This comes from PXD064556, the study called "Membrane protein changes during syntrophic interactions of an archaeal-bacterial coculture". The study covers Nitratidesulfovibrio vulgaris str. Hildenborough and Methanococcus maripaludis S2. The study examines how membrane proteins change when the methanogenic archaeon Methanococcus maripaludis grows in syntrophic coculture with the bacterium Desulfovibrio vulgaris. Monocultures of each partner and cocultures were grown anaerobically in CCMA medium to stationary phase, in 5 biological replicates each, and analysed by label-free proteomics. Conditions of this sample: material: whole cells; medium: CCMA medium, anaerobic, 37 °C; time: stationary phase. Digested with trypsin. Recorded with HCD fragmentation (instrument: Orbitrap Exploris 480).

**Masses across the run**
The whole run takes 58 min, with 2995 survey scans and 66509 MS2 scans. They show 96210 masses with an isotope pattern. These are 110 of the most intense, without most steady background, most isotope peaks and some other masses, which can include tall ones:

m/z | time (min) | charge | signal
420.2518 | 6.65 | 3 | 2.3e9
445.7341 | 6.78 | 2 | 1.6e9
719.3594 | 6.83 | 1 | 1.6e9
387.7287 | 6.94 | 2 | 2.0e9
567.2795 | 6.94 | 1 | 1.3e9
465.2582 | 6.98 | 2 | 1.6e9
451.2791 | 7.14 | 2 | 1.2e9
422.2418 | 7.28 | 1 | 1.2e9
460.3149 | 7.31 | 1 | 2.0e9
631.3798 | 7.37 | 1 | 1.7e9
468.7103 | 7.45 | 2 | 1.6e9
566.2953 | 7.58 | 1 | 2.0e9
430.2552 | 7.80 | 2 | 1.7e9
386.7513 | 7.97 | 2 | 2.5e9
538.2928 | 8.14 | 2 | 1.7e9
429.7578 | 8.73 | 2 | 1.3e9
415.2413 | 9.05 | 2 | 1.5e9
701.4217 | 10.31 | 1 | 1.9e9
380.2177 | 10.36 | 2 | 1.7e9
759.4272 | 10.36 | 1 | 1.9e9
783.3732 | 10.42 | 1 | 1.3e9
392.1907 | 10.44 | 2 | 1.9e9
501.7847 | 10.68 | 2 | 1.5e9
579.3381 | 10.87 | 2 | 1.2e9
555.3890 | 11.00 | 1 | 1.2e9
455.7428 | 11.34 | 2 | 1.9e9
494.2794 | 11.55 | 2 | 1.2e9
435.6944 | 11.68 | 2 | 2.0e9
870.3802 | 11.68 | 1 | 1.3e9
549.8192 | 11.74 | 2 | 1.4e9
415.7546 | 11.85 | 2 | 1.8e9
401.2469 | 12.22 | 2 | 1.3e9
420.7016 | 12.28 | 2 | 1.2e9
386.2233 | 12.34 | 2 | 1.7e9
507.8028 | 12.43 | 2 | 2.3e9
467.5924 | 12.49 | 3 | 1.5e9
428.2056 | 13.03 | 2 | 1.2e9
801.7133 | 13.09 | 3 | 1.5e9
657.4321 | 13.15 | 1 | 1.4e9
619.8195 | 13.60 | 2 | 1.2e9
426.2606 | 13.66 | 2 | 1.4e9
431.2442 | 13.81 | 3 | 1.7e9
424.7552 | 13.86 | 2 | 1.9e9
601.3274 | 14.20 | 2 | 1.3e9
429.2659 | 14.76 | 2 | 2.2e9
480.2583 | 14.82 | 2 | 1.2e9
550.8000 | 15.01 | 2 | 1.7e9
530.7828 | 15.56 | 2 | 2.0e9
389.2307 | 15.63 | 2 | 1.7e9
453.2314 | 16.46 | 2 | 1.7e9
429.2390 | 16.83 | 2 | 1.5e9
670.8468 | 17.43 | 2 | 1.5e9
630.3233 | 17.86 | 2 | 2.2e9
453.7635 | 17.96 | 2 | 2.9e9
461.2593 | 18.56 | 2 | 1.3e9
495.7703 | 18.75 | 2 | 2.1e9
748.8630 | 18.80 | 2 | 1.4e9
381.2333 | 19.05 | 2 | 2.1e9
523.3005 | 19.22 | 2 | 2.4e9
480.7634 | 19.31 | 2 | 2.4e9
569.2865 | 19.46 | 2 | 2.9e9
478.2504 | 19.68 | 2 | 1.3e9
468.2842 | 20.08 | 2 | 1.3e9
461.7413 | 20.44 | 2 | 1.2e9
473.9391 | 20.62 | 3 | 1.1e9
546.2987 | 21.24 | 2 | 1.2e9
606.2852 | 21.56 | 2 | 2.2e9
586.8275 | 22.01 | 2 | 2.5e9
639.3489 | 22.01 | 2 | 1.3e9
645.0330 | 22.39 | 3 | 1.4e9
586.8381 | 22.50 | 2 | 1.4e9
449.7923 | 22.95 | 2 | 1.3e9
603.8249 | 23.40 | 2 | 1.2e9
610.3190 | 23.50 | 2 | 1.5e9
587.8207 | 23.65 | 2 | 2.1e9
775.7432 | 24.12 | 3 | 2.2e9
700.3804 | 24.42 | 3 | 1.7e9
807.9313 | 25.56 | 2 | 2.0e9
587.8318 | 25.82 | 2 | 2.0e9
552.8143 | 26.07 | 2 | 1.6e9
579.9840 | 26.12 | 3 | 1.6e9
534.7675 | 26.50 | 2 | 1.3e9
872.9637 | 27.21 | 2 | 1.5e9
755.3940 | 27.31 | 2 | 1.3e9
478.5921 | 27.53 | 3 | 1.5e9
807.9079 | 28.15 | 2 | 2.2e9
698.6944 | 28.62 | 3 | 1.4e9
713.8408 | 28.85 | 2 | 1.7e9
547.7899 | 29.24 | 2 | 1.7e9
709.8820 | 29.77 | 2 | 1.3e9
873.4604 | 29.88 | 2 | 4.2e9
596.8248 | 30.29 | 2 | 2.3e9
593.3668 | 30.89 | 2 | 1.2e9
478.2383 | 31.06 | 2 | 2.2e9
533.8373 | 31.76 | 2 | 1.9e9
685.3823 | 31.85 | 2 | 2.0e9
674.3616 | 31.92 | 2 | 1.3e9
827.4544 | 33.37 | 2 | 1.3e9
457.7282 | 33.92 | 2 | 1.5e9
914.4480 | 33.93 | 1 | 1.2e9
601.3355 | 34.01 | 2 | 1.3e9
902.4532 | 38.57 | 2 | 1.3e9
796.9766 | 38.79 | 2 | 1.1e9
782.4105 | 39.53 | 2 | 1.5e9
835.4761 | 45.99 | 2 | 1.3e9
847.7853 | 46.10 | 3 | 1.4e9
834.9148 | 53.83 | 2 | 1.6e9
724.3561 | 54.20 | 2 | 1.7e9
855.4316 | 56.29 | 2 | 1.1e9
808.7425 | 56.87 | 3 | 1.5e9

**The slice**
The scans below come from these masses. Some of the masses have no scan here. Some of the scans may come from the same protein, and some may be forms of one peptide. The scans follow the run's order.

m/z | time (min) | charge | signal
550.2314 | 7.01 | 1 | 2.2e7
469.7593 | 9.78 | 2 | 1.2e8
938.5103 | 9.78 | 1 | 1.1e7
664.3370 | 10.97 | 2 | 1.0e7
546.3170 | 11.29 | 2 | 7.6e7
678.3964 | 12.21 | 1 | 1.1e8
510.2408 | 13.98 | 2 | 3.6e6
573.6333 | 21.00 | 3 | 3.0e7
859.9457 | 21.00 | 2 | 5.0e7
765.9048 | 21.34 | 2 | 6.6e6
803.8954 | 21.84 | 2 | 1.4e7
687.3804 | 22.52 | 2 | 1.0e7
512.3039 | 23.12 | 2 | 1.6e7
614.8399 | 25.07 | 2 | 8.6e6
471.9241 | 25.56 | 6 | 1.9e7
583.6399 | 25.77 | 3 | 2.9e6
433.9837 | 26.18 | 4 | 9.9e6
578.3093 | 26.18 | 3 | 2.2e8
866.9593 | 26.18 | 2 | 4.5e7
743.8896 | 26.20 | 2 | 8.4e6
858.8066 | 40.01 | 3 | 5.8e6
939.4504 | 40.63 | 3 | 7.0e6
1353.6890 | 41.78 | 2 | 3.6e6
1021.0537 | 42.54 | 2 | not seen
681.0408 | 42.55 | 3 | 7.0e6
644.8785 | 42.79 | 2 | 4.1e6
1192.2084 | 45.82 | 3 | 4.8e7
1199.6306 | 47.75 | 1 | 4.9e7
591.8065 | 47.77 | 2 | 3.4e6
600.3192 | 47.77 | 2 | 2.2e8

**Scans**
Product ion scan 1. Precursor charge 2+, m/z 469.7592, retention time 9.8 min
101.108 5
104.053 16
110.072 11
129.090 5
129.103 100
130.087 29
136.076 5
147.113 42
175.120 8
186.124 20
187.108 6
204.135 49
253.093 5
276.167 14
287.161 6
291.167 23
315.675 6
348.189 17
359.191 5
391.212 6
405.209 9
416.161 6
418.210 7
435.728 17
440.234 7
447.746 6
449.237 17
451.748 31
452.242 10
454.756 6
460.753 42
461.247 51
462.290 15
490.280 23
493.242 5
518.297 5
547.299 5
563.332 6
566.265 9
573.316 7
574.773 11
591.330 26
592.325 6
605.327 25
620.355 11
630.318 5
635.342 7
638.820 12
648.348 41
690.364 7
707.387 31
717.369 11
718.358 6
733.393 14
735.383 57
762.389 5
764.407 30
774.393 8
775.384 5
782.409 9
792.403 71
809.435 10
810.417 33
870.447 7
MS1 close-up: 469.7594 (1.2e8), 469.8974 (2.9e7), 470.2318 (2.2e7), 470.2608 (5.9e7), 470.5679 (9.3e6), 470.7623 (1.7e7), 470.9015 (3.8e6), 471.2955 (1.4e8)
Explained peaks: y1 = 147.113 | y2 = 204.135 | y3 = 291.167 | y4 = 348.189 | y5 = 449.237 | y7 = 635.342 | y8 = 782.409 | b3 = 391.212 | b4 = 490.280 | b5 = 591.330 | b6 = 648.348 | b7 = 735.383 | b8 = 792.403 | y1-H2O = 129.103 | y1-NH3 = 130.087 | y2-H2O = 186.124 | y2-NH3 = 187.108 | b5-H2O = 573.316 | b5-H2O++ = 287.161 | b6-H2O++ = 315.675 | b7-H2O = 717.369 | b7-NH3 = 718.358 | b7-H2O++ = 359.191 | b8-H2O = 774.393 | b8-NH3 = 775.384 | a5 = 563.332 | a6 = 620.355 | a7 = 707.387 | a8 = 764.407 | precursor-H2O++ = 460.753 | precursor-NH3++ = 461.247 | Imm-K = 101.108
Peptide call: RFSVTGSGK
P(correct): 99%
Source protein: Large ribosomal subunit protein bL35 (rpmI, Q728R7, Nitratidesulfovibrio vulgaris)
Probably co-isolated: MKYDHQSIETR [z=3] - y1 = 175.120 | y2 = 276.167 | y3 = 405.209 | y4 = 518.297 | y5 = 605.327 | y7 = 870.447

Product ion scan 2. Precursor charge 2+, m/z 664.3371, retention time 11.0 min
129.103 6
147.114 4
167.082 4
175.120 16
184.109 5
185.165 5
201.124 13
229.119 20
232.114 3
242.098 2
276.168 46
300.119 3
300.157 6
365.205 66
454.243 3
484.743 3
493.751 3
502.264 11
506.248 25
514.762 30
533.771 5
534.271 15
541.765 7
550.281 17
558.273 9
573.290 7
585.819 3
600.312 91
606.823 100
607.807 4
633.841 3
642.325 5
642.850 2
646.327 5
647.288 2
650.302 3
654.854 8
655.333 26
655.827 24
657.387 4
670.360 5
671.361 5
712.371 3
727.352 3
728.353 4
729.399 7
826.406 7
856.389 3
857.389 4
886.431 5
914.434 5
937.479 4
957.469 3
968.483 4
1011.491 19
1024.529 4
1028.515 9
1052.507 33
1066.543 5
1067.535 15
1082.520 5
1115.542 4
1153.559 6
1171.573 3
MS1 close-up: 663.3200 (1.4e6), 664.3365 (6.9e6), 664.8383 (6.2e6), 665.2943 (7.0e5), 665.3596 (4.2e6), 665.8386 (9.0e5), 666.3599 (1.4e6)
Explained peaks: y1 = 175.120 | y2 = 276.168 | y4 = 502.264 | y6 = 729.399 | y6++ = 365.205 | y9 = 1028.515 | y9++ = 514.762 | y10++ = 550.281 | y11++ = 606.823 | b2 = 229.119 | b3 = 300.157 | b8 = 826.406 | b10 = 1052.507 | b11 = 1153.559 | y6-NH3 = 712.371 | y8-NH3 = 914.434 | y9-NH3 = 1011.491 | y9-NH3++ = 506.248 | y10-NH3 = 1082.520 | y10-NH3++ = 541.765 | a2 = 201.124 | precursor-H2O++ = 655.333 | precursor-NH3++ = 655.827 | PSD internal = 300.119 | ARPE internal = 454.243
Peptide call: DLAPSDARPETR
P(correct): 99%
Source protein: Endonuclease MutS2 (mutS2, Q72B48, Nitratidesulfovibrio vulgaris)

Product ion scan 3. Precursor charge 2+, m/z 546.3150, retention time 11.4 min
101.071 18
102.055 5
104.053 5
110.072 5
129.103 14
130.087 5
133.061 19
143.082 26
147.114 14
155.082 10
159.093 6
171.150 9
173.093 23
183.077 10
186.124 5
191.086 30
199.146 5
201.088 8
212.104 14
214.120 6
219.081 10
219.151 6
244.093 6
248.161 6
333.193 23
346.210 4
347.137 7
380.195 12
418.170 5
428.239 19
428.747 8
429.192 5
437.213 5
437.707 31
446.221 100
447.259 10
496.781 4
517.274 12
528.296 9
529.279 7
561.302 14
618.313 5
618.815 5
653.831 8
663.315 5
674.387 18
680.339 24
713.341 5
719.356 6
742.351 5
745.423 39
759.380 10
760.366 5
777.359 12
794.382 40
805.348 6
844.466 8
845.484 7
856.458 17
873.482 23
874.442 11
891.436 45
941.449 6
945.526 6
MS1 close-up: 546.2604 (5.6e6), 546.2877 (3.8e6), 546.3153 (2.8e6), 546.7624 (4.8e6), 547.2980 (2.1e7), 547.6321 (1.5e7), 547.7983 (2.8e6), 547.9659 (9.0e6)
Explained peaks: y1 = 147.114 | y2 = 248.161 | y4 = 447.259 | y7 = 845.484 | y8++ = 496.781 | b7 = 844.466 | b8 = 945.526 | y1-H2O = 129.103 | y1-NH3 = 130.087 | a2 = 219.151 | Imm-Q = 101.071 | Imm-E = 102.055
Peptide call: VFLREQATK
P(correct): 90%
Source protein: Rubrerythrin (rbr, P24931, Nitratidesulfovibrio vulgaris)
Probably co-isolated: SMQALNTQAK [z=2] - b2 = 219.081 | y3 = 346.210 | b3 = 347.137 | y5 = 561.302 | y6 = 674.387 | y7 = 745.423 | y8 = 873.482

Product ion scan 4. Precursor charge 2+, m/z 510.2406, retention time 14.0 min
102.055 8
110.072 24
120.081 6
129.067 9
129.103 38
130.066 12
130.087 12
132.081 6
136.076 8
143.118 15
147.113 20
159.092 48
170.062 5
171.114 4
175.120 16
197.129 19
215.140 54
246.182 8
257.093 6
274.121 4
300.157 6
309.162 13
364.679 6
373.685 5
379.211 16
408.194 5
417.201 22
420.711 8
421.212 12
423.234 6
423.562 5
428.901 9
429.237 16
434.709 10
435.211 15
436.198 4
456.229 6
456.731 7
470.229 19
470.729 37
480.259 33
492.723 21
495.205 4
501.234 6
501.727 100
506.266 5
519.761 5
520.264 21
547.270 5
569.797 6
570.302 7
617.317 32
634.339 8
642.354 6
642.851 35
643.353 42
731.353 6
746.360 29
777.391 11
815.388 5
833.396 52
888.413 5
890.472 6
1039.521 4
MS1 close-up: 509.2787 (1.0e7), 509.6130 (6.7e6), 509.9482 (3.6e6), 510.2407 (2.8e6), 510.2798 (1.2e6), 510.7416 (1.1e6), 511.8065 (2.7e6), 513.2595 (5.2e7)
Explained peaks: y1 = 175.120 | y3 = 379.211 | y4 = 480.259 | y5 = 617.317 | y5++ = 309.162 | y6 = 746.360 | y6++ = 373.685 | y7 = 833.396 | y7++ = 417.201 | b2 = 274.121 | y5-H2O++ = 300.157 | y6-H2O++ = 364.679 | y7-H2O = 815.388 | y7-H2O++ = 408.194 | precursor-H2O++ = 501.234 | precursor-NH3++ = 501.727 | Imm-E = 102.055 | Imm-H = 110.072 | Imm-F = 120.081 | Imm-W = 159.092
Peptide call: WSEHTGFR
P(correct): 99%
Source protein: Endonuclease MutS2 (mutS2, Q72B48, Nitratidesulfovibrio vulgaris)

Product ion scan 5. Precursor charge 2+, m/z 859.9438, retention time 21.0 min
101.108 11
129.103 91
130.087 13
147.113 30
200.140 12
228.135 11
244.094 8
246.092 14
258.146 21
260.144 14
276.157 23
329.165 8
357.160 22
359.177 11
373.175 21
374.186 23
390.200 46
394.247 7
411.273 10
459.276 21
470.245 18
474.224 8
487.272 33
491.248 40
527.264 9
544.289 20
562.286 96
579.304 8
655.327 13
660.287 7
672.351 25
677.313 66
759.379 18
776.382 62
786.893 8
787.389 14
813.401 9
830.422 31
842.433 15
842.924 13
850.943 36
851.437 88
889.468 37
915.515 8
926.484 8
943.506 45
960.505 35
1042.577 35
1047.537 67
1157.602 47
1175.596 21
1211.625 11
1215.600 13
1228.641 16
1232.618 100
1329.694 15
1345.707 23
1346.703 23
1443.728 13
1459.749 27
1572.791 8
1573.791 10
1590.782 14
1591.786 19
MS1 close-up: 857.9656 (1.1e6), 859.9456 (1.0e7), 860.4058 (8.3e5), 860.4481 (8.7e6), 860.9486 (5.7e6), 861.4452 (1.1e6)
Explained peaks: y1 = 147.113 | y2 = 276.157 | y3 = 390.200 | y4 = 491.248 | y5 = 562.286 | y6 = 677.313 | y7 = 776.382 | y8 = 889.468 | y9 = 960.505 | y10 = 1047.537 | y11 = 1175.596 | y12 = 1232.618 | y13 = 1345.707 | y14 = 1459.749 | y15 = 1590.782 | b2 = 260.144 | b3 = 374.186 | b4 = 487.272 | b5 = 544.289 | b6 = 672.351 | b7 = 759.379 | b8 = 830.422 | b9 = 943.506 | b10 = 1042.577 | b11 = 1157.602 | b11++ = 579.304 | b12 = 1228.641 | b13 = 1329.694 | b14 = 1443.728 | b15++ = 786.893 | y1-H2O = 129.103 | y1-NH3 = 130.087 | y2-H2O = 258.146 | y3-NH3 = 373.175 | y4-NH3 = 474.224 | y6-NH3 = 660.287 | y12-NH3 = 1215.600 | y15-NH3++ = 787.389 | b3-NH3 = 357.160 | b4-NH3 = 470.245 | b5-NH3 = 527.264 | b6-NH3 = 655.327 | b8-NH3 = 813.401 | b9-NH3 = 926.484 | b12-NH3 = 1211.625 | a1 = 101.108 | a4 = 459.276 | a9 = 915.515 | precursor-H2O++ = 850.943 | precursor-NH3++ = 851.437 | NL-CO internal = 200.140 | NL internal = 228.135 | NE internal = 244.094 | MN internal = 246.092 | MNL internal = 359.177 | y13 13C = 1346.703 | y15 13C = 1591.786
Peptide call: KMNLGQSAIVDATNEK
P(correct): 99%
Source protein: Large ribosomal subunit protein bL35 (rpmI, Q728R7, Nitratidesulfovibrio vulgaris)

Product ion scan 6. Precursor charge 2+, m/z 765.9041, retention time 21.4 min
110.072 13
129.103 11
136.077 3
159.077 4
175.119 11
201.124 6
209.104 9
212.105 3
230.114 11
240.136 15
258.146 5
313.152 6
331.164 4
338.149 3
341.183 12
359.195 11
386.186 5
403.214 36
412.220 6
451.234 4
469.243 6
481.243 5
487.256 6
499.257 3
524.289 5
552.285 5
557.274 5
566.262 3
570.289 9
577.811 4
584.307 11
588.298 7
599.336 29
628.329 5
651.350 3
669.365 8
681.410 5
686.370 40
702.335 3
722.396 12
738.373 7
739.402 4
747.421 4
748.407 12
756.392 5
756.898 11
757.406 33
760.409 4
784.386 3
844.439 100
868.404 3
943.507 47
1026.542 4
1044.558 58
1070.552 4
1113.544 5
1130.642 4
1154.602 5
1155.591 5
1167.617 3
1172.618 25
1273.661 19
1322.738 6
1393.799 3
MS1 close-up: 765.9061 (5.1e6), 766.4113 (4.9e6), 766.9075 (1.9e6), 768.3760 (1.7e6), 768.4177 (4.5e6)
Explained peaks: y1 = 175.119 | y3 = 403.214 | y5 = 599.336 | y6 = 686.370 | y7 = 757.406 | y8 = 844.439 | y9 = 943.507 | y10 = 1044.558 | y11 = 1172.618 | y12 = 1273.661 | b2 = 159.077 | b3 = 258.146 | b4 = 359.195 | b5 = 487.256 | b6 = 588.298 | y3-NH3 = 386.186 | y7-H2O = 739.402 | y10-H2O = 1026.542 | y11-H2O = 1154.602 | y11-NH3 = 1155.591 | y11-H2O++ = 577.811 | y12-H2O++ = 628.329 | b3-H2O = 240.136 | b4-H2O = 341.183 | b5-H2O = 469.243 | b6-H2O = 570.289 | b7-H2O = 669.365 | b8-H2O = 756.392 | precursor-H2O++ = 756.898 | VT internal = 201.124 | TQ-H2O internal = 212.105 | TQ internal = 230.114 | TQT-H2O internal = 313.152 | TQT internal = 331.164
Peptide call: ASVTQTVSASPVPMR
P(correct): 99%
Source protein: Endonuclease MutS2 (mutS2, Q72B48, Nitratidesulfovibrio vulgaris)

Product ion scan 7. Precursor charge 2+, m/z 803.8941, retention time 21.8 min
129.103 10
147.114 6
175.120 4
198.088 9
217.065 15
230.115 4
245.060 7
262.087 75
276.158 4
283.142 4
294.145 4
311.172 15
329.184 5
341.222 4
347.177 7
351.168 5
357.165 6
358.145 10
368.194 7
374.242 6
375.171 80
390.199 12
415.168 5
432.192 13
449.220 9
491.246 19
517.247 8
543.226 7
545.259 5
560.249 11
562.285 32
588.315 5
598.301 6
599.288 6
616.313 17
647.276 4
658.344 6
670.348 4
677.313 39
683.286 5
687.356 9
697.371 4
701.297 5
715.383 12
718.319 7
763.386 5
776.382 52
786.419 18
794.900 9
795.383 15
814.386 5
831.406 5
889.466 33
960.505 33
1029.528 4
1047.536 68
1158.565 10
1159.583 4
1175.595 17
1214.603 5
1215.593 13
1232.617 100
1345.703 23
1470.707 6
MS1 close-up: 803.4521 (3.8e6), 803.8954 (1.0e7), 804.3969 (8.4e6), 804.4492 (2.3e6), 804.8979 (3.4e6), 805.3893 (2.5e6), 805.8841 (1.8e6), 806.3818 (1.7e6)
Relative to scan 5, this peptide measures about 112.10 Da lighter. Recurring here: scan 5's y6, y7, y8, y9, y10, y11, y12 and y13. Shifted by that mass: that scan's b3 to 262.087 (b2 here), b4 to 375.171 (b3 here), b5 to 432.192 (b4 here), b6 to 560.249 (b5 here), b8 to 718.319 (b7 here).
Explained peaks: y1 = 147.114 | y2 = 276.158 | y3 = 390.199 | y4 = 491.246 | y5 = 562.285 | y6 = 677.313 | y7 = 776.382 | y8 = 889.466 | y9 = 960.505 | y10 = 1047.536 | y11 = 1175.595 | y12 = 1232.617 | y13 = 1345.703 | b2 = 262.087 | b3 = 375.171 | b4 = 432.192 | b5 = 560.249 | b7 = 718.319 | b8 = 831.406 | y1-H2O = 129.103 | y5-NH3 = 545.259 | y10-H2O = 1029.528 | y11-NH3 = 1158.565 | y12-H2O = 1214.603 | y12-NH3 = 1215.593 | b2-CH4SO = 198.088 | b2-NH3 = 245.060 | b3-CH4SO = 311.172 | b3-H2O = 357.165 | b3-NH3 = 358.145 | b4-CH4SO = 368.194 | b4-NH3 = 415.168 | b5-NH3 = 543.226 | b7-NH3 = 701.297 | b8-NH3 = 814.386 | a3 = 347.177 | precursor-NH3++ = 795.383
Peptide call: M(+15.99)NLGQSAIVDATNEK
P(correct): 99%
Source protein: Large ribosomal subunit protein bL35 (rpmI, Q728R7, Nitratidesulfovibrio vulgaris)

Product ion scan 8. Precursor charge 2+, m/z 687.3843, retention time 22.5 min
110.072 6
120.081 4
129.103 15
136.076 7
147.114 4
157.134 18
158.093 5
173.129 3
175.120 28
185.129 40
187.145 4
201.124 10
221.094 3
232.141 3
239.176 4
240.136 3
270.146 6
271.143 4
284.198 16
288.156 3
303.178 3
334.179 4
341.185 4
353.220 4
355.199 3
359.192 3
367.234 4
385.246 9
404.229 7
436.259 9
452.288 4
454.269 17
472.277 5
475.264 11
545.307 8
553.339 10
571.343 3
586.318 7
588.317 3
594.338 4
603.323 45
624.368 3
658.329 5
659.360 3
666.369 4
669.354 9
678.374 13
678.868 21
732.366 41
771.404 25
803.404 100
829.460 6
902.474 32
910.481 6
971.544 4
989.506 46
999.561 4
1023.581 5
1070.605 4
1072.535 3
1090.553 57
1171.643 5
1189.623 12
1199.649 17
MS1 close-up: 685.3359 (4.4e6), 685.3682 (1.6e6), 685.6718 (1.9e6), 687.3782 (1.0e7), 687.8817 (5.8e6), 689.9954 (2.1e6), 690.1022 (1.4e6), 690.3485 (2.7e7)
Explained peaks: y1 = 175.120 | y2 = 232.141 | y3 = 303.178 | y4 = 404.229 | y5 = 475.264 | y7 = 603.323 | y8 = 732.366 | y9 = 803.404 | y10 = 902.474 | y11 = 989.506 | y12 = 1090.553 | y13 = 1189.623 | b2 = 185.129 | b3 = 284.198 | b4 = 385.246 | b5 = 472.277 | b6 = 571.343 | y1-NH3 = 158.093 | y12-H2O = 1072.535 | b4-H2O = 367.234 | b5-H2O = 454.269 | b6-H2O = 553.339 | b7-H2O = 624.368 | a2 = 157.134 | precursor-H2O++ = 678.374 | precursor-NH3++ = 678.868 | VT-CO internal = 173.129 | VT internal = 201.124 | VTS-H2O internal = 270.146 | VTS internal = 288.156 | TSVA internal = 359.192
Peptide call: ALVTSVAEGAATAGR
P(correct): 90%
Source protein: Endonuclease MutS2 (mutS2, Q72B48, Nitratidesulfovibrio vulgaris)

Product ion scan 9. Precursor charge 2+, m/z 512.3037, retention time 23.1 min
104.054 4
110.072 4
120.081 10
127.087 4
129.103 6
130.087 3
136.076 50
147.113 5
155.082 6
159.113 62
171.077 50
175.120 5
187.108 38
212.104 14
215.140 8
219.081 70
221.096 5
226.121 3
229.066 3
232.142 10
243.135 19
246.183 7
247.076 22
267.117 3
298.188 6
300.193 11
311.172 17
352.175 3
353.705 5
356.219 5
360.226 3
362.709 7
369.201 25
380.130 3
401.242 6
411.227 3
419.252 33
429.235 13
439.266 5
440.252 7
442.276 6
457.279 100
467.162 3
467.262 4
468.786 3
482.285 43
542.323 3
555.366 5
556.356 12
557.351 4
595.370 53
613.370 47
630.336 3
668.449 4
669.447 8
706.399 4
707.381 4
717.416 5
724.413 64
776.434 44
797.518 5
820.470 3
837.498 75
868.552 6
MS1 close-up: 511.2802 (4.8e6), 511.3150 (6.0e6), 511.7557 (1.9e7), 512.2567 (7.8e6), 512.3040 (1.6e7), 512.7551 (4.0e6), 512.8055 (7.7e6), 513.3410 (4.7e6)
Explained peaks: y1 = 175.120 | y2 = 232.142 | y3 = 369.201 | y4 = 482.285 | y5 = 595.370 | y5++ = 298.188 | y6 = 724.413 | y6++ = 362.709 | y7 = 837.498 | y7++ = 419.252 | y8++ = 468.786 | b2 = 187.108 | b3 = 300.193 | b4 = 429.235 | b5 = 542.323 | y3-NH3 = 352.175 | y6-H2O = 706.399 | y6-NH3 = 707.381 | y6-H2O++ = 353.705 | y7-NH3 = 820.470 | b4-H2O = 411.227 | a2 = 159.113 | a4 = 401.242 | LE-CO internal = 215.140 | LE internal = 243.135 | LEI internal = 356.219 | Imm-H = 110.072
Peptide call: SVLEIIHGR
P(correct): 99%
Source protein: Endonuclease MutS2 (mutS2, Q72B48, Nitratidesulfovibrio vulgaris)
Probably co-isolated: DMYGVPNVK [z=2] - y1 = 147.113 | y2 = 246.183 | b2 = 247.076 | y3 = 360.226 | y4 = 457.279 | b4 = 467.162 | y6 = 613.370 | y7 = 776.434

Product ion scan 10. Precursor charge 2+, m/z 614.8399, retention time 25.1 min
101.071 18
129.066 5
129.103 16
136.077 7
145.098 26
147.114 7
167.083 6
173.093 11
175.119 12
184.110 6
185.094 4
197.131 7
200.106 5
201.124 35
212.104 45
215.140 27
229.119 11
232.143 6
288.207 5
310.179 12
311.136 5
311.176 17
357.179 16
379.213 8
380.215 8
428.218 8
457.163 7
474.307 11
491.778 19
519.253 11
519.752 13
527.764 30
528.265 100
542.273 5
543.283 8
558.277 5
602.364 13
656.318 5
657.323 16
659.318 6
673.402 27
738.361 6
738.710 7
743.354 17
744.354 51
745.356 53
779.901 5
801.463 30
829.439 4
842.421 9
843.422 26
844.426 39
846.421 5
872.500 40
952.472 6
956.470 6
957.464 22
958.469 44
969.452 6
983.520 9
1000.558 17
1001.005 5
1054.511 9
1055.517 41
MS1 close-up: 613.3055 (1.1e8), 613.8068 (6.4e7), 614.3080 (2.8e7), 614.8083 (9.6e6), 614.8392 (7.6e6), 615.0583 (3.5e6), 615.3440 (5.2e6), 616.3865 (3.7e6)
Explained peaks: y1 = 175.119 | y2 = 288.207 | y4 = 474.307 | y5 = 602.364 | y6 = 673.402 | y7 = 801.463 | y8 = 872.500 | y9 = 1000.558 | b2 = 229.119 | b3 = 357.179 | b4 = 428.218 | y9-H2O++ = 491.778 | a2 = 201.124 | Imm-Q = 101.071
Peptide call: DIQAQAQSVLR
P(correct): 99%
Source protein: Endonuclease MutS2 (mutS2, Q72B48, Nitratidesulfovibrio vulgaris)
Probably co-isolated: TAPNVSNYFGR [z=2] - b2 = 173.093 | y2 = 232.143 | y3 = 379.213 | y4 = 542.273 | y5 = 656.318 | y6 = 743.354 | y7 = 842.421 | y8 = 956.470

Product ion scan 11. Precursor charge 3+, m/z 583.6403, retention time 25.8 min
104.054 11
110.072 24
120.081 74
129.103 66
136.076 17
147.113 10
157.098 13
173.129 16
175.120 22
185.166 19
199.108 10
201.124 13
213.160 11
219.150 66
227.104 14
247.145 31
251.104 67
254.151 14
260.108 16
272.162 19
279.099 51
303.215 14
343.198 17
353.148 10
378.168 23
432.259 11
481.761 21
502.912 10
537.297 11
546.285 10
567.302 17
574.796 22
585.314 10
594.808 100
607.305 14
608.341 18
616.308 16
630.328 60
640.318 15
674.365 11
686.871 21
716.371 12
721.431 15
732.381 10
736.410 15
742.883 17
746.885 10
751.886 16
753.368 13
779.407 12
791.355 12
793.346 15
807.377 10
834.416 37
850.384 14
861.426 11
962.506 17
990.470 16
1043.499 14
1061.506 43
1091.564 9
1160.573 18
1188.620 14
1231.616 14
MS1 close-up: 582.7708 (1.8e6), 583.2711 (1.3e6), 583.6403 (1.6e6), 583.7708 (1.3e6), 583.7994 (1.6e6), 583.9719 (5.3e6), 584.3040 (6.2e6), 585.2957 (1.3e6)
Explained peaks: y1 = 175.120 | y2 = 303.215 | y3 = 432.259 | y4 = 585.314 | y5 = 732.381 | y6 = 861.426 | y7 = 990.470 | y8 = 1061.506 | y9 = 1160.573 | y10 = 1231.616 | y10++ = 616.308 | y12++ = 716.371 | y13++ = 751.886 | b2 = 247.145 | y4-H2O = 567.302 | y8-H2O = 1043.499 | y10-H2O++ = 607.305 | y13-H2O++ = 742.883 | a2 = 219.150 | ASI-H2O internal = 254.151 | ASI internal = 272.162 | ASIA internal = 343.198 | Imm-H = 110.072 | Imm-F = 120.081
Peptide call: VFASIAVAEEFH(+15.99)EKR
P(correct): 90%
Source protein: Rubrerythrin (rbr, P24931, Nitratidesulfovibrio vulgaris)

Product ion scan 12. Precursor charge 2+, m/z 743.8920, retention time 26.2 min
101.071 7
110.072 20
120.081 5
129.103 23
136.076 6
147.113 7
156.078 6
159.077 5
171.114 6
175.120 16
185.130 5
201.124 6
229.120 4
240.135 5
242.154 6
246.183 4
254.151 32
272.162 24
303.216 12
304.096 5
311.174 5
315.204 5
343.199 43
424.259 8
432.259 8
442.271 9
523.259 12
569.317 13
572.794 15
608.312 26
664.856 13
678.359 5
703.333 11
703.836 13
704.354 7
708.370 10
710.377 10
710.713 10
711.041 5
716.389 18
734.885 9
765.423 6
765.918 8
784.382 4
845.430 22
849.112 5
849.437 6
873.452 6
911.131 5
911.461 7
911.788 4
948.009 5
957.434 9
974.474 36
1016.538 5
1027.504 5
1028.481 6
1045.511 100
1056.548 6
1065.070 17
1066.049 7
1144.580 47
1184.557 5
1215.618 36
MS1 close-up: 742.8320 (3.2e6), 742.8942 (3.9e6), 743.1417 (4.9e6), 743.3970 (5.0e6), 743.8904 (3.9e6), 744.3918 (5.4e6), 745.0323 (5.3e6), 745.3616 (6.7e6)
Against scan 11, this peptide measures about 262.13 Da lighter. Shared peaks include scan 11's y1, y2 and y3.
Explained peaks: y1 = 175.120 | y2 = 303.216 | y3 = 432.259 | y4 = 569.317 | y5 = 716.389 | y6 = 845.430 | y7 = 974.474 | y8 = 1045.511 | y8++ = 523.259 | y9 = 1144.580 | y9++ = 572.794 | y10 = 1215.618 | y10++ = 608.312 | y11++ = 664.856 | y12++ = 708.370 | b2 = 159.077 | b3 = 272.162 | b4 = 343.199 | b5 = 442.271 | b11 = 1184.557 | y8-H2O = 1027.504 | y8-NH3 = 1028.481 | b3-H2O = 254.151 | b5-H2O = 424.259 | a4 = 315.204 | precursor-H2O++ = 734.885 | AV internal = 171.114 | IA internal = 185.130 | SI internal = 201.124 | Imm-H = 110.072 | Imm-F = 120.081
Peptide call: ASIAVAEEFHEKR
P(correct): 99%
Source protein: Rubrerythrin (rbr, P24931, Nitratidesulfovibrio vulgaris)

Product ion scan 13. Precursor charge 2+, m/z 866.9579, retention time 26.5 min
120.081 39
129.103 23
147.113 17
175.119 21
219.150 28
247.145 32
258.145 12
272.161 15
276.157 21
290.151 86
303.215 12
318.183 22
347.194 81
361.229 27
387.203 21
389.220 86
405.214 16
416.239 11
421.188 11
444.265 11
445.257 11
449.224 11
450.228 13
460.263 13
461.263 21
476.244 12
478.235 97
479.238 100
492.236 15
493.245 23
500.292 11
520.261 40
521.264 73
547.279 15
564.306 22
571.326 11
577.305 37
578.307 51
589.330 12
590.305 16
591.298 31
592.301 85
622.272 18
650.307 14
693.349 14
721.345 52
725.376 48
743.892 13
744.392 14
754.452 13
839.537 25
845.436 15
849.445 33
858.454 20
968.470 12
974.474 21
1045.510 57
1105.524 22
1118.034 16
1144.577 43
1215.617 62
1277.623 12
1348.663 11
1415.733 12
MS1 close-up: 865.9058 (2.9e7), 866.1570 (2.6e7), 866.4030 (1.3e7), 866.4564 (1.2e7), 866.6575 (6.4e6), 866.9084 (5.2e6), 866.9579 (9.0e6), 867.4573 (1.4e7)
Against scan 11, this peptide measures about 16.00 Da lighter. The peaks in common include scan 11's b2, y1 and y2. Moved by the same mass: that scan's y6 to 845.436, y7 to 974.474, y8 to 1045.510, y9 to 1144.577, y10 to 1215.617.
Explained peaks: y1 = 175.119 | y2 = 303.215 | y6 = 845.436 | y7 = 974.474 | y8 = 1045.510 | y9 = 1144.577 | y10 = 1215.617 | y12 = 1415.733 | y13++ = 743.892 | b2 = 247.145 | b3 = 318.183 | b4 = 405.214 | b4-H2O = 387.203 | b5-H2O = 500.292 | b6-H2O = 571.326 | a2 = 219.150 | ASI internal = 272.161 | Imm-F = 120.081 | y13++ 13C = 744.392
Peptide call: VFASIAVAEEFHEKR
P(correct): 99%
Source protein: Rubrerythrin (rbr, P24931, Nitratidesulfovibrio vulgaris)

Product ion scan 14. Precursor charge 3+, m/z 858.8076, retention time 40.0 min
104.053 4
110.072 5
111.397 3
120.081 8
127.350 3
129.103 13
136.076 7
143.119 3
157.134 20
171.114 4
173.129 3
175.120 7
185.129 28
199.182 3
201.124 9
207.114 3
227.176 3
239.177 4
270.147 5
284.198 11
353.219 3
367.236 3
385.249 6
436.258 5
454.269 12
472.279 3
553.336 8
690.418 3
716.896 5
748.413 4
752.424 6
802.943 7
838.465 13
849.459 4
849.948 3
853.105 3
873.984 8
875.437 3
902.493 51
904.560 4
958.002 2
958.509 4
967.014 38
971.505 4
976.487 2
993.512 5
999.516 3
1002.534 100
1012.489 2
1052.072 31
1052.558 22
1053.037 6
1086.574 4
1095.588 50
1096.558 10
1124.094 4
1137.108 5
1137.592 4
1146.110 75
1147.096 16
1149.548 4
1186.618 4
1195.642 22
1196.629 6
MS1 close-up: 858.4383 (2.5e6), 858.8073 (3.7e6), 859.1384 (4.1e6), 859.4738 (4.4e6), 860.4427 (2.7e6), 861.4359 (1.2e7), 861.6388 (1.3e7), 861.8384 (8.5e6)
Compared with scan 8, the neutral mass is about 1200.65 Da heavier. The peaks in common include scan 8's b2, b3, b4, b5 and y1.
Explained peaks: y1 = 175.120 | y6 = 690.418 | y8 = 904.560 | y12++ = 716.896 | y13++ = 752.424 | y14++ = 802.943 | y15++ = 838.465 | y16++ = 873.984 | y17++ = 902.493 | y18++ = 967.014 | y19++ = 1002.534 | y20++ = 1052.072 | y21++ = 1095.588 | y22++ = 1146.110 | y23++ = 1195.642 | b2 = 185.129 | b3 = 284.198 | b4 = 385.249 | b5 = 472.279 | y18-H2O++ = 958.002 | y18-NH3++ = 958.509 | y21-H2O++ = 1086.574 | y22-H2O++ = 1137.108 | y22-NH3++ = 1137.592 | b4-H2O = 367.236 | b5-H2O = 454.269 | b6-H2O = 553.336 | a2 = 157.134 | VA-CO internal = 143.119 | VA internal = 171.114 | VT-CO internal = 173.129 | VT internal = 201.124
Peptide call: ALVTSVAEGAATAGRWETLSTLTLR
P(correct): 99%
Source protein: Endonuclease MutS2 (mutS2, Q72B48, Nitratidesulfovibrio vulgaris)

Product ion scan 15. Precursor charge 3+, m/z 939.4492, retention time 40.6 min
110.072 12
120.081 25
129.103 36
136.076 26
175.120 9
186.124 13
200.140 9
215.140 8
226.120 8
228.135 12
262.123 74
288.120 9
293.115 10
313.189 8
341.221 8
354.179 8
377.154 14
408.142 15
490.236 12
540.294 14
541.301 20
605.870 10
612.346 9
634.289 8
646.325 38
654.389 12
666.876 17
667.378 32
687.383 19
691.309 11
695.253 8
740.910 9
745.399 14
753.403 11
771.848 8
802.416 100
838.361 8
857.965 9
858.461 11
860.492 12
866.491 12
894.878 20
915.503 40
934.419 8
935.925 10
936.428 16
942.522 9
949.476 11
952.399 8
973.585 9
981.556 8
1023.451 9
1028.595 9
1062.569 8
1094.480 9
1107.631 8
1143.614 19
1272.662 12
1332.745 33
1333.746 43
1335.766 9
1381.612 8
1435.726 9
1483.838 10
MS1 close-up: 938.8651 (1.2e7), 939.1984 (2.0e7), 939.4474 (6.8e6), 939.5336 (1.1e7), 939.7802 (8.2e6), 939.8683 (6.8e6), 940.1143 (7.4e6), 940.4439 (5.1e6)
Explained peaks: no ion series assigned
Peptide call: unassigned

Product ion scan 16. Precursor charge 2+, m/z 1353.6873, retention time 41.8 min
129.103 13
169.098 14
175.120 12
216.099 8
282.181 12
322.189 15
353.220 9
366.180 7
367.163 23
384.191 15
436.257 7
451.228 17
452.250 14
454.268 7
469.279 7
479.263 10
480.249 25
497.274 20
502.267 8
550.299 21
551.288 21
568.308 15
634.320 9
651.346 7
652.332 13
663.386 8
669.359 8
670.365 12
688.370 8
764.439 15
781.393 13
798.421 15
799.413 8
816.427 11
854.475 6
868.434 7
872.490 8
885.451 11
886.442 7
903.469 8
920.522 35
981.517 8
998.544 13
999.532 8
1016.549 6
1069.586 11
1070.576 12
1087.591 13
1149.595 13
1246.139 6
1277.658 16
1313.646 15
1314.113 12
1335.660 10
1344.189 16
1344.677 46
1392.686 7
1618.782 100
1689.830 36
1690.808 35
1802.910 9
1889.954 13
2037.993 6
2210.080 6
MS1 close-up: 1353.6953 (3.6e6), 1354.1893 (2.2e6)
Explained peaks: y1 = 175.120 | y2 = 322.189 | y3 = 451.228 | y4 = 550.299 | y5 = 663.386 | y6 = 764.439 | y8 = 920.522 | y11 = 1149.595 | y12 = 1277.658 | y13 = 1392.686 | y15 = 1618.782 | y16 = 1689.830 | y17 = 1802.910 | y18 = 1889.954 | b2 = 216.099 | b4 = 384.191 | b5 = 497.274 | b6 = 568.308 | b7 = 669.359 | b8 = 816.427 | b9 = 903.469 | b10 = 1016.549 | b11 = 1087.591 | b4-H2O = 366.180 | b4-NH3 = 367.163 | b5-H2O = 479.263 | b5-NH3 = 480.249 | b6-NH3 = 551.288 | b7-H2O = 651.346 | b7-NH3 = 652.332 | b8-H2O = 798.421 | b8-NH3 = 799.413 | b9-H2O = 885.451 | b9-NH3 = 886.442 | b10-H2O = 998.544 | b10-NH3 = 999.532 | b11-H2O = 1069.586 | a5 = 469.279 | precursor-H2O++ = 1344.189 | precursor-NH3++ = 1344.677 | PA internal = 169.098 | PAI internal = 282.181 | PAIA internal = 353.220 | PAIAT internal = 454.268 | b7 13C = 670.365
Peptide call: QSPAIATFSLAPEDQGGDGVTLVEFR selected as M+1
P(correct): 99%
Source protein: Endonuclease MutS2 (mutS2, Q72B48, Nitratidesulfovibrio vulgaris)

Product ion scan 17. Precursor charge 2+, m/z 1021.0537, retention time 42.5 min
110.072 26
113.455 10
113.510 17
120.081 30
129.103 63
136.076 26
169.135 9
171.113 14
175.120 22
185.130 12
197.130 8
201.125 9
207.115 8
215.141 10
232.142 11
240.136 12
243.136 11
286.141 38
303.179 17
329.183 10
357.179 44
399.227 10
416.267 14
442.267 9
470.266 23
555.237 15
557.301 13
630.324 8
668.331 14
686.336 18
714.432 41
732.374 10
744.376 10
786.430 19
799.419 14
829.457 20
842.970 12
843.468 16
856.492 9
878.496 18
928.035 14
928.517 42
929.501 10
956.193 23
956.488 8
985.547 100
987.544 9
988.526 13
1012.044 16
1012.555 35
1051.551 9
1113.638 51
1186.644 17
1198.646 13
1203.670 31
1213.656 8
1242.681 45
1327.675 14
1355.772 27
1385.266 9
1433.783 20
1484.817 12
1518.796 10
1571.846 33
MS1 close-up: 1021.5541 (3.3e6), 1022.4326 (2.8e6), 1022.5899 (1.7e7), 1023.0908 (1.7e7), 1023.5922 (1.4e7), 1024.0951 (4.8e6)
Explained peaks: y1 = 175.120 | y2 = 232.142 | y3 = 303.179 | y4 = 416.267 | y7 = 714.432 | y8 = 829.457 | y9 = 928.517 | y10 = 985.547 | y11 = 1113.638 | y12 = 1242.681 | y13 = 1355.772 | y14 = 1484.817 | y15 = 1571.846 | y15++ = 786.430 | y16++ = 842.970 | y17++ = 878.496 | y18++ = 928.035 | b3 = 286.141 | b4 = 357.179 | b5 = 470.266 | b6 = 557.301 | b7 = 686.336 | b8 = 799.419 | b13 = 1327.675 | b7-H2O = 668.331 | a4 = 329.183 | a5 = 442.267 | precursor-H2O++ = 1012.044 | precursor-NH3++ = 1012.555 | VA internal = 171.113 | AL internal = 185.130 | LS internal = 201.125 | EL-CO internal = 215.141 | EL internal = 243.136 | DVAL internal = 399.227 | y16++ 13C = 843.468
Peptide call: ADVALSELEKGVDNALLAGR
P(correct): 99%
Source protein: Endonuclease MutS2 (mutS2, Q72B48, Nitratidesulfovibrio vulgaris)

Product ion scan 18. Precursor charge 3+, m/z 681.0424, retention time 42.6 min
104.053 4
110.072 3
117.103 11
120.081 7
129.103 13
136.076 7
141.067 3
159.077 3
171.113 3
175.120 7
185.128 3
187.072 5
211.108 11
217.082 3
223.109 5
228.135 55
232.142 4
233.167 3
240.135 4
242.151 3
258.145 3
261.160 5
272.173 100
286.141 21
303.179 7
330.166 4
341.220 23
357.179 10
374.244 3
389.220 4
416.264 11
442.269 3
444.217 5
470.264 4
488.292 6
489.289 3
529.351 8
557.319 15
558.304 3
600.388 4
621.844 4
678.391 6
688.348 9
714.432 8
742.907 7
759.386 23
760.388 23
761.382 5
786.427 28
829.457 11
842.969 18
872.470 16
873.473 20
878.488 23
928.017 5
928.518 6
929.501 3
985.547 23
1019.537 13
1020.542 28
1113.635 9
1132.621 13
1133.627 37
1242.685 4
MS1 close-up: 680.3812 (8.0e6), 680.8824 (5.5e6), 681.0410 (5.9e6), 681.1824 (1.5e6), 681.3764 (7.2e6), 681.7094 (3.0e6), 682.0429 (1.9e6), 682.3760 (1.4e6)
Same neutral mass as scan 17, at another charge and at about the same time. The peaks in common include that scan's y9, y10, y11, y12, y15++, y16++, y17++ and y18++.
Explained peaks: y1 = 175.120 | y2 = 232.142 | y3 = 303.179 | y4 = 416.264 | y5 = 529.351 | y6 = 600.388 | y7 = 714.432 | y8 = 829.457 | y9 = 928.518 | y10 = 985.547 | y11 = 1113.635 | y12 = 1242.685 | y12++ = 621.844 | y13++ = 678.391 | y14++ = 742.907 | y15++ = 786.427 | y16++ = 842.969 | y17++ = 878.488 | y18++ = 928.017 | b2 = 187.072 | b3 = 286.141 | b4 = 357.179 | b5 = 470.264 | a2 = 159.077 | a3 = 258.145 | a5 = 442.269 | LAG internal = 242.151 | LSE internal = 330.166
Peptide call: ADVALSELEKGVDNALLAGR
P(correct): 99%
Source protein: Endonuclease MutS2 (mutS2, Q72B48, Nitratidesulfovibrio vulgaris)
Probably co-isolated: VQLFIAMLGDPR [z=2] - b2 = 228.135 | y2 = 272.173 | b3 = 341.220 | b4 = 488.292 | y6 = 688.348 | y7 = 759.386 | y8 = 872.470 | y9 = 1019.537 | y10 = 1132.621

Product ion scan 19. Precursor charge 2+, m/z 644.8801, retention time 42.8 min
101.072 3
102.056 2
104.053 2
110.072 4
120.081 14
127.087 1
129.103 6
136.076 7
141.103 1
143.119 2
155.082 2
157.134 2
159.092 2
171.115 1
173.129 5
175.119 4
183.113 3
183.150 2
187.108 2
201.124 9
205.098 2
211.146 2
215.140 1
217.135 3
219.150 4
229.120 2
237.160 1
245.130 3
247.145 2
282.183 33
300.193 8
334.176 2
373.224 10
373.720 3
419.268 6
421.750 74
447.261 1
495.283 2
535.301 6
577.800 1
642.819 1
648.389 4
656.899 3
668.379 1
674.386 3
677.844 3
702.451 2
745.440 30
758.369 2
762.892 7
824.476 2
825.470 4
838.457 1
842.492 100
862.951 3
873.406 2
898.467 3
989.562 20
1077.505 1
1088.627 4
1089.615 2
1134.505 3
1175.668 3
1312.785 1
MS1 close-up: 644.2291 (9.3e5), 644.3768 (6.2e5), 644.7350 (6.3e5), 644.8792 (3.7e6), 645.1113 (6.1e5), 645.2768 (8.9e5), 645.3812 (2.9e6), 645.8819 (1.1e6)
Explained peaks: y1 = 175.119 | y5 = 535.301 | y6 = 648.389 | y7 = 745.440 | y7++ = 373.224 | y8 = 842.492 | y8++ = 421.750 | y9 = 989.562 | y9++ = 495.283 | y10 = 1088.627 | y11 = 1175.668 | b2 = 201.124 | b3 = 300.193 | b4 = 447.261 | y8-NH3 = 825.470 | b2-H2O = 183.113 | b3-H2O = 282.183 | a2 = 173.129 | a4 = 419.268 | LG-CO internal = 143.119 | LG internal = 171.115 | PL-CO internal = 183.150 | SV internal = 187.108 | PL internal = 211.146 | FP-CO internal = 217.135 | VF-CO internal = 219.150 | FP internal = 245.130 | VF internal = 247.145 | SVF internal = 334.176 | Imm-F = 120.081
Peptide call: LSVFPPLGGVFR
P(correct): 99%
Source protein: Endonuclease MutS2 (mutS2, Q72B48, Nitratidesulfovibrio vulgaris)

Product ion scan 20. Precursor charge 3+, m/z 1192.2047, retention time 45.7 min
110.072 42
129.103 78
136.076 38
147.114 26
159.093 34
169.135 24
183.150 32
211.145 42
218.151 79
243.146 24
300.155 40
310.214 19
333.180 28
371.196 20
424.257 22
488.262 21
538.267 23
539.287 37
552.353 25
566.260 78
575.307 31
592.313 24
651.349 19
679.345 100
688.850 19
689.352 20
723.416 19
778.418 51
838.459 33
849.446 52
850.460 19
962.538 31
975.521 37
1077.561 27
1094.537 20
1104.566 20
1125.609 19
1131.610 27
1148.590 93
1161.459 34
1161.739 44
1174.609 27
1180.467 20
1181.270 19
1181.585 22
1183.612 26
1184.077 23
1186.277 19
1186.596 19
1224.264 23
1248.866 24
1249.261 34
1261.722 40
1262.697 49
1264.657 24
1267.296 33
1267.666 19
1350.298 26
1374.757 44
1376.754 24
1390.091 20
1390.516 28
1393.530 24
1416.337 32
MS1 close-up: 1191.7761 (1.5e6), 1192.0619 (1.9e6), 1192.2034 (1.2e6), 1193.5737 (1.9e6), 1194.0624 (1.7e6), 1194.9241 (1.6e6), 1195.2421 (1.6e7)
Explained peaks: no ion series assigned
Peptide call: no reliable match

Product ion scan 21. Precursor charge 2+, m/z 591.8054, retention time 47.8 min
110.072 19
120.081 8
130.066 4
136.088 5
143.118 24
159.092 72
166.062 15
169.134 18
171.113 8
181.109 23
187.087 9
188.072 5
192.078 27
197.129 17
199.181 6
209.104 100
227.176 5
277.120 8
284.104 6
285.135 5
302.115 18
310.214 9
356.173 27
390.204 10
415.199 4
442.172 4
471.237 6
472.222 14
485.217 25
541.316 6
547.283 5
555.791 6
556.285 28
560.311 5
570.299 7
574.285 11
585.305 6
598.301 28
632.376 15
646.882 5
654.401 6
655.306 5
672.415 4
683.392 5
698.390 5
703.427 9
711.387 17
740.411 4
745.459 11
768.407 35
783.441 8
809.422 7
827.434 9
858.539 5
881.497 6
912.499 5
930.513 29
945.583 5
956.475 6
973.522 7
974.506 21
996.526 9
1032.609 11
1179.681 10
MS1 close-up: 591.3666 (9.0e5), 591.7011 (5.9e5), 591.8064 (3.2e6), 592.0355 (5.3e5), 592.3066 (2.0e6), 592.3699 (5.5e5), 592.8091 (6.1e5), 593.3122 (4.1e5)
Explained peaks: y2 = 302.115 | y3 = 415.199 | y4 = 472.222 | y5 = 585.305 | y6 = 698.390 | y7 = 827.434 | y8 = 974.506 | y9++ = 556.285 | b2 = 209.104 | b3 = 356.173 | b4 = 485.217 | b5 = 598.301 | b6 = 711.387 | b7 = 768.407 | b8 = 881.497 | y1-H2O = 187.087 | y2-H2O = 284.104 | y7-H2O = 809.422 | y9-H2O++ = 547.283 | a2 = 181.109 | a6 = 683.392 | a7 = 740.411 | LG-CO internal = 143.118 | LG internal = 171.113 | LL-CO internal = 199.181 | LL internal = 227.176 | FE internal = 277.120 | HF internal = 285.135 | FEL internal = 390.204 | Imm-H = 110.072 | Imm-F = 120.081 | Imm-W = 159.092
Peptide call: AHFELLGIN(-17.03)W
P(correct): 75%
Source protein: Rubrerythrin (rbr, P24931, Nitratidesulfovibrio vulgaris), if the peptide is right

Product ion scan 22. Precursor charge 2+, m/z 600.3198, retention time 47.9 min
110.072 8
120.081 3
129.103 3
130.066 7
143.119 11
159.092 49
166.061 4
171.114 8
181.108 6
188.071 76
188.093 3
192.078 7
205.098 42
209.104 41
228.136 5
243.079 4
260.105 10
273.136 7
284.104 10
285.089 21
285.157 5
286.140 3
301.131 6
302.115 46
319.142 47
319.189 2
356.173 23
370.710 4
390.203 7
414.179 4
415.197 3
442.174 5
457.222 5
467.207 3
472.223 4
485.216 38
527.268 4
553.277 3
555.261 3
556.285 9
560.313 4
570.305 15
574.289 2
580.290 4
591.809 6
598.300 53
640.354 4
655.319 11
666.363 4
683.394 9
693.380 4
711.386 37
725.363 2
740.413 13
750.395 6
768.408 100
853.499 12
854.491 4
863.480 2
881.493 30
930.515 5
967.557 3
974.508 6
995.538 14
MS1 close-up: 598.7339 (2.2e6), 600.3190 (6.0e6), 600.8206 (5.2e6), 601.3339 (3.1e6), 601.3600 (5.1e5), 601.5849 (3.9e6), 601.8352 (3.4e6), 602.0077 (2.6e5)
Explained peaks: y1 = 205.098 | y2 = 319.142 | b2 = 209.104 | b3 = 356.173 | b4 = 485.216 | b5 = 598.300 | b6 = 711.386 | b7 = 768.408 | b8 = 881.493 | b9 = 995.538 | y2-H2O = 301.131 | y2-NH3 = 302.115 | y3-NH3 = 415.197 | y4-NH3 = 472.223 | y8-NH3 = 974.508 | y9-NH3++ = 556.285 | b4-H2O = 467.207 | b5-H2O = 580.290 | b6-H2O = 693.380 | b7-H2O = 750.395 | b8-H2O = 863.480 | a2 = 181.108 | a4 = 457.222 | a5 = 570.305 | a6 = 683.394 | a7 = 740.413 | a8 = 853.499 | precursor-NH3++ = 591.809 | LG-CO internal = 143.119 | LG internal = 171.114 | IN internal = 228.136 | GIN internal = 285.157 | FEL internal = 390.203 | HFE internal = 414.179 | HFEL internal = 527.268 | Imm-H = 110.072 | Imm-F = 120.081 | Imm-W = 159.092
Peptide call: AHFELLGINW
P(correct): 99%
Source protein: Rubrerythrin (rbr, P24931, Nitratidesulfovibrio vulgaris)

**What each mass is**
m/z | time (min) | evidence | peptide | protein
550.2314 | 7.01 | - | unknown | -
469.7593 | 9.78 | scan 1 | RFSVTGSGK | rpmI
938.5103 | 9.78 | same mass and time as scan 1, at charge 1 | RFSVTGSGK | rpmI
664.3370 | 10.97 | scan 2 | DLAPSDARPETR | mutS2
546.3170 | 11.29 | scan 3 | VFLREQATK | rbr
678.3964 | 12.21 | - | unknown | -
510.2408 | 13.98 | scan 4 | WSEHTGFR | mutS2
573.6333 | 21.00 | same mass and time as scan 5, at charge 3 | KMNLGQSAIVDATNEK | rpmI
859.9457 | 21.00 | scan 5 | KMNLGQSAIVDATNEK | rpmI
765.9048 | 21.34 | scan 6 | ASVTQTVSASPVPMR | mutS2
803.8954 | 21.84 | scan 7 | M(+15.99)NLGQSAIVDATNEK | rpmI
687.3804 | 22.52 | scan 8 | ALVTSVAEGAATAGR | mutS2
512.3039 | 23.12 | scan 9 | SVLEIIHGR | mutS2
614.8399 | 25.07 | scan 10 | DIQAQAQSVLR | mutS2
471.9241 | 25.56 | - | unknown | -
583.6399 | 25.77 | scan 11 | VFASIAVAEEFH(+15.99)EKR | rbr
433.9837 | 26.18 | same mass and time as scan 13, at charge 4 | VFASIAVAEEFHEKR | rbr
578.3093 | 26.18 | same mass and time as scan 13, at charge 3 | VFASIAVAEEFHEKR | rbr
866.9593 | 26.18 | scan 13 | VFASIAVAEEFHEKR | rbr
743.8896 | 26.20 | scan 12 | ASIAVAEEFHEKR | rbr
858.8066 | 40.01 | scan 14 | ALVTSVAEGAATAGRWETLSTLTLR | mutS2
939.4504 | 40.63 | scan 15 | unknown | -
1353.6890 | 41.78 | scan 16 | QSPAIATFSLAPEDQGGDGVTLVEFR selected as M+1 | mutS2
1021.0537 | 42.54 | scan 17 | ADVALSELEKGVDNALLAGR | mutS2
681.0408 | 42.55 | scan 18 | ADVALSELEKGVDNALLAGR | mutS2
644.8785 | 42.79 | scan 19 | LSVFPPLGGVFR | mutS2
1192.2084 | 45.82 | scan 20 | unknown | -
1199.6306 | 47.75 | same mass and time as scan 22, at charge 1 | AHFELLGINW | rbr
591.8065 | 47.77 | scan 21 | AHFELLGIN(-17.03)W (uncertain) | rbr, if the peptide is right
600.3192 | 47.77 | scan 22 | AHFELLGINW | rbr

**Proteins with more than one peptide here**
- Scans 1, 5 and 7: 3 peptides of Large ribosomal subunit protein bL35 (rpmI, Q728R7, Nitratidesulfovibrio vulgaris). These scans cover residues 13-21 and 41-56 of its 65 residues.
- Scans 2, 4, 6, 8, 9, 10, 14, 16, 17, 18 and 19: 10 peptides of Endonuclease MutS2 (mutS2, Q72B48, Nitratidesulfovibrio vulgaris). These scans cover residues 58-77, 103-127, 572-582, 669-695, 703-731 and 746-771 of its 771 residues.
- Scans 3, 11, 12, 13 and 22: 4 peptides of Rubrerythrin (rbr, P24931, Nitratidesulfovibrio vulgaris). These scans cover residues 120-134, 147-155 and 182-191 of its 191 residues. Scan 21 may belong here too.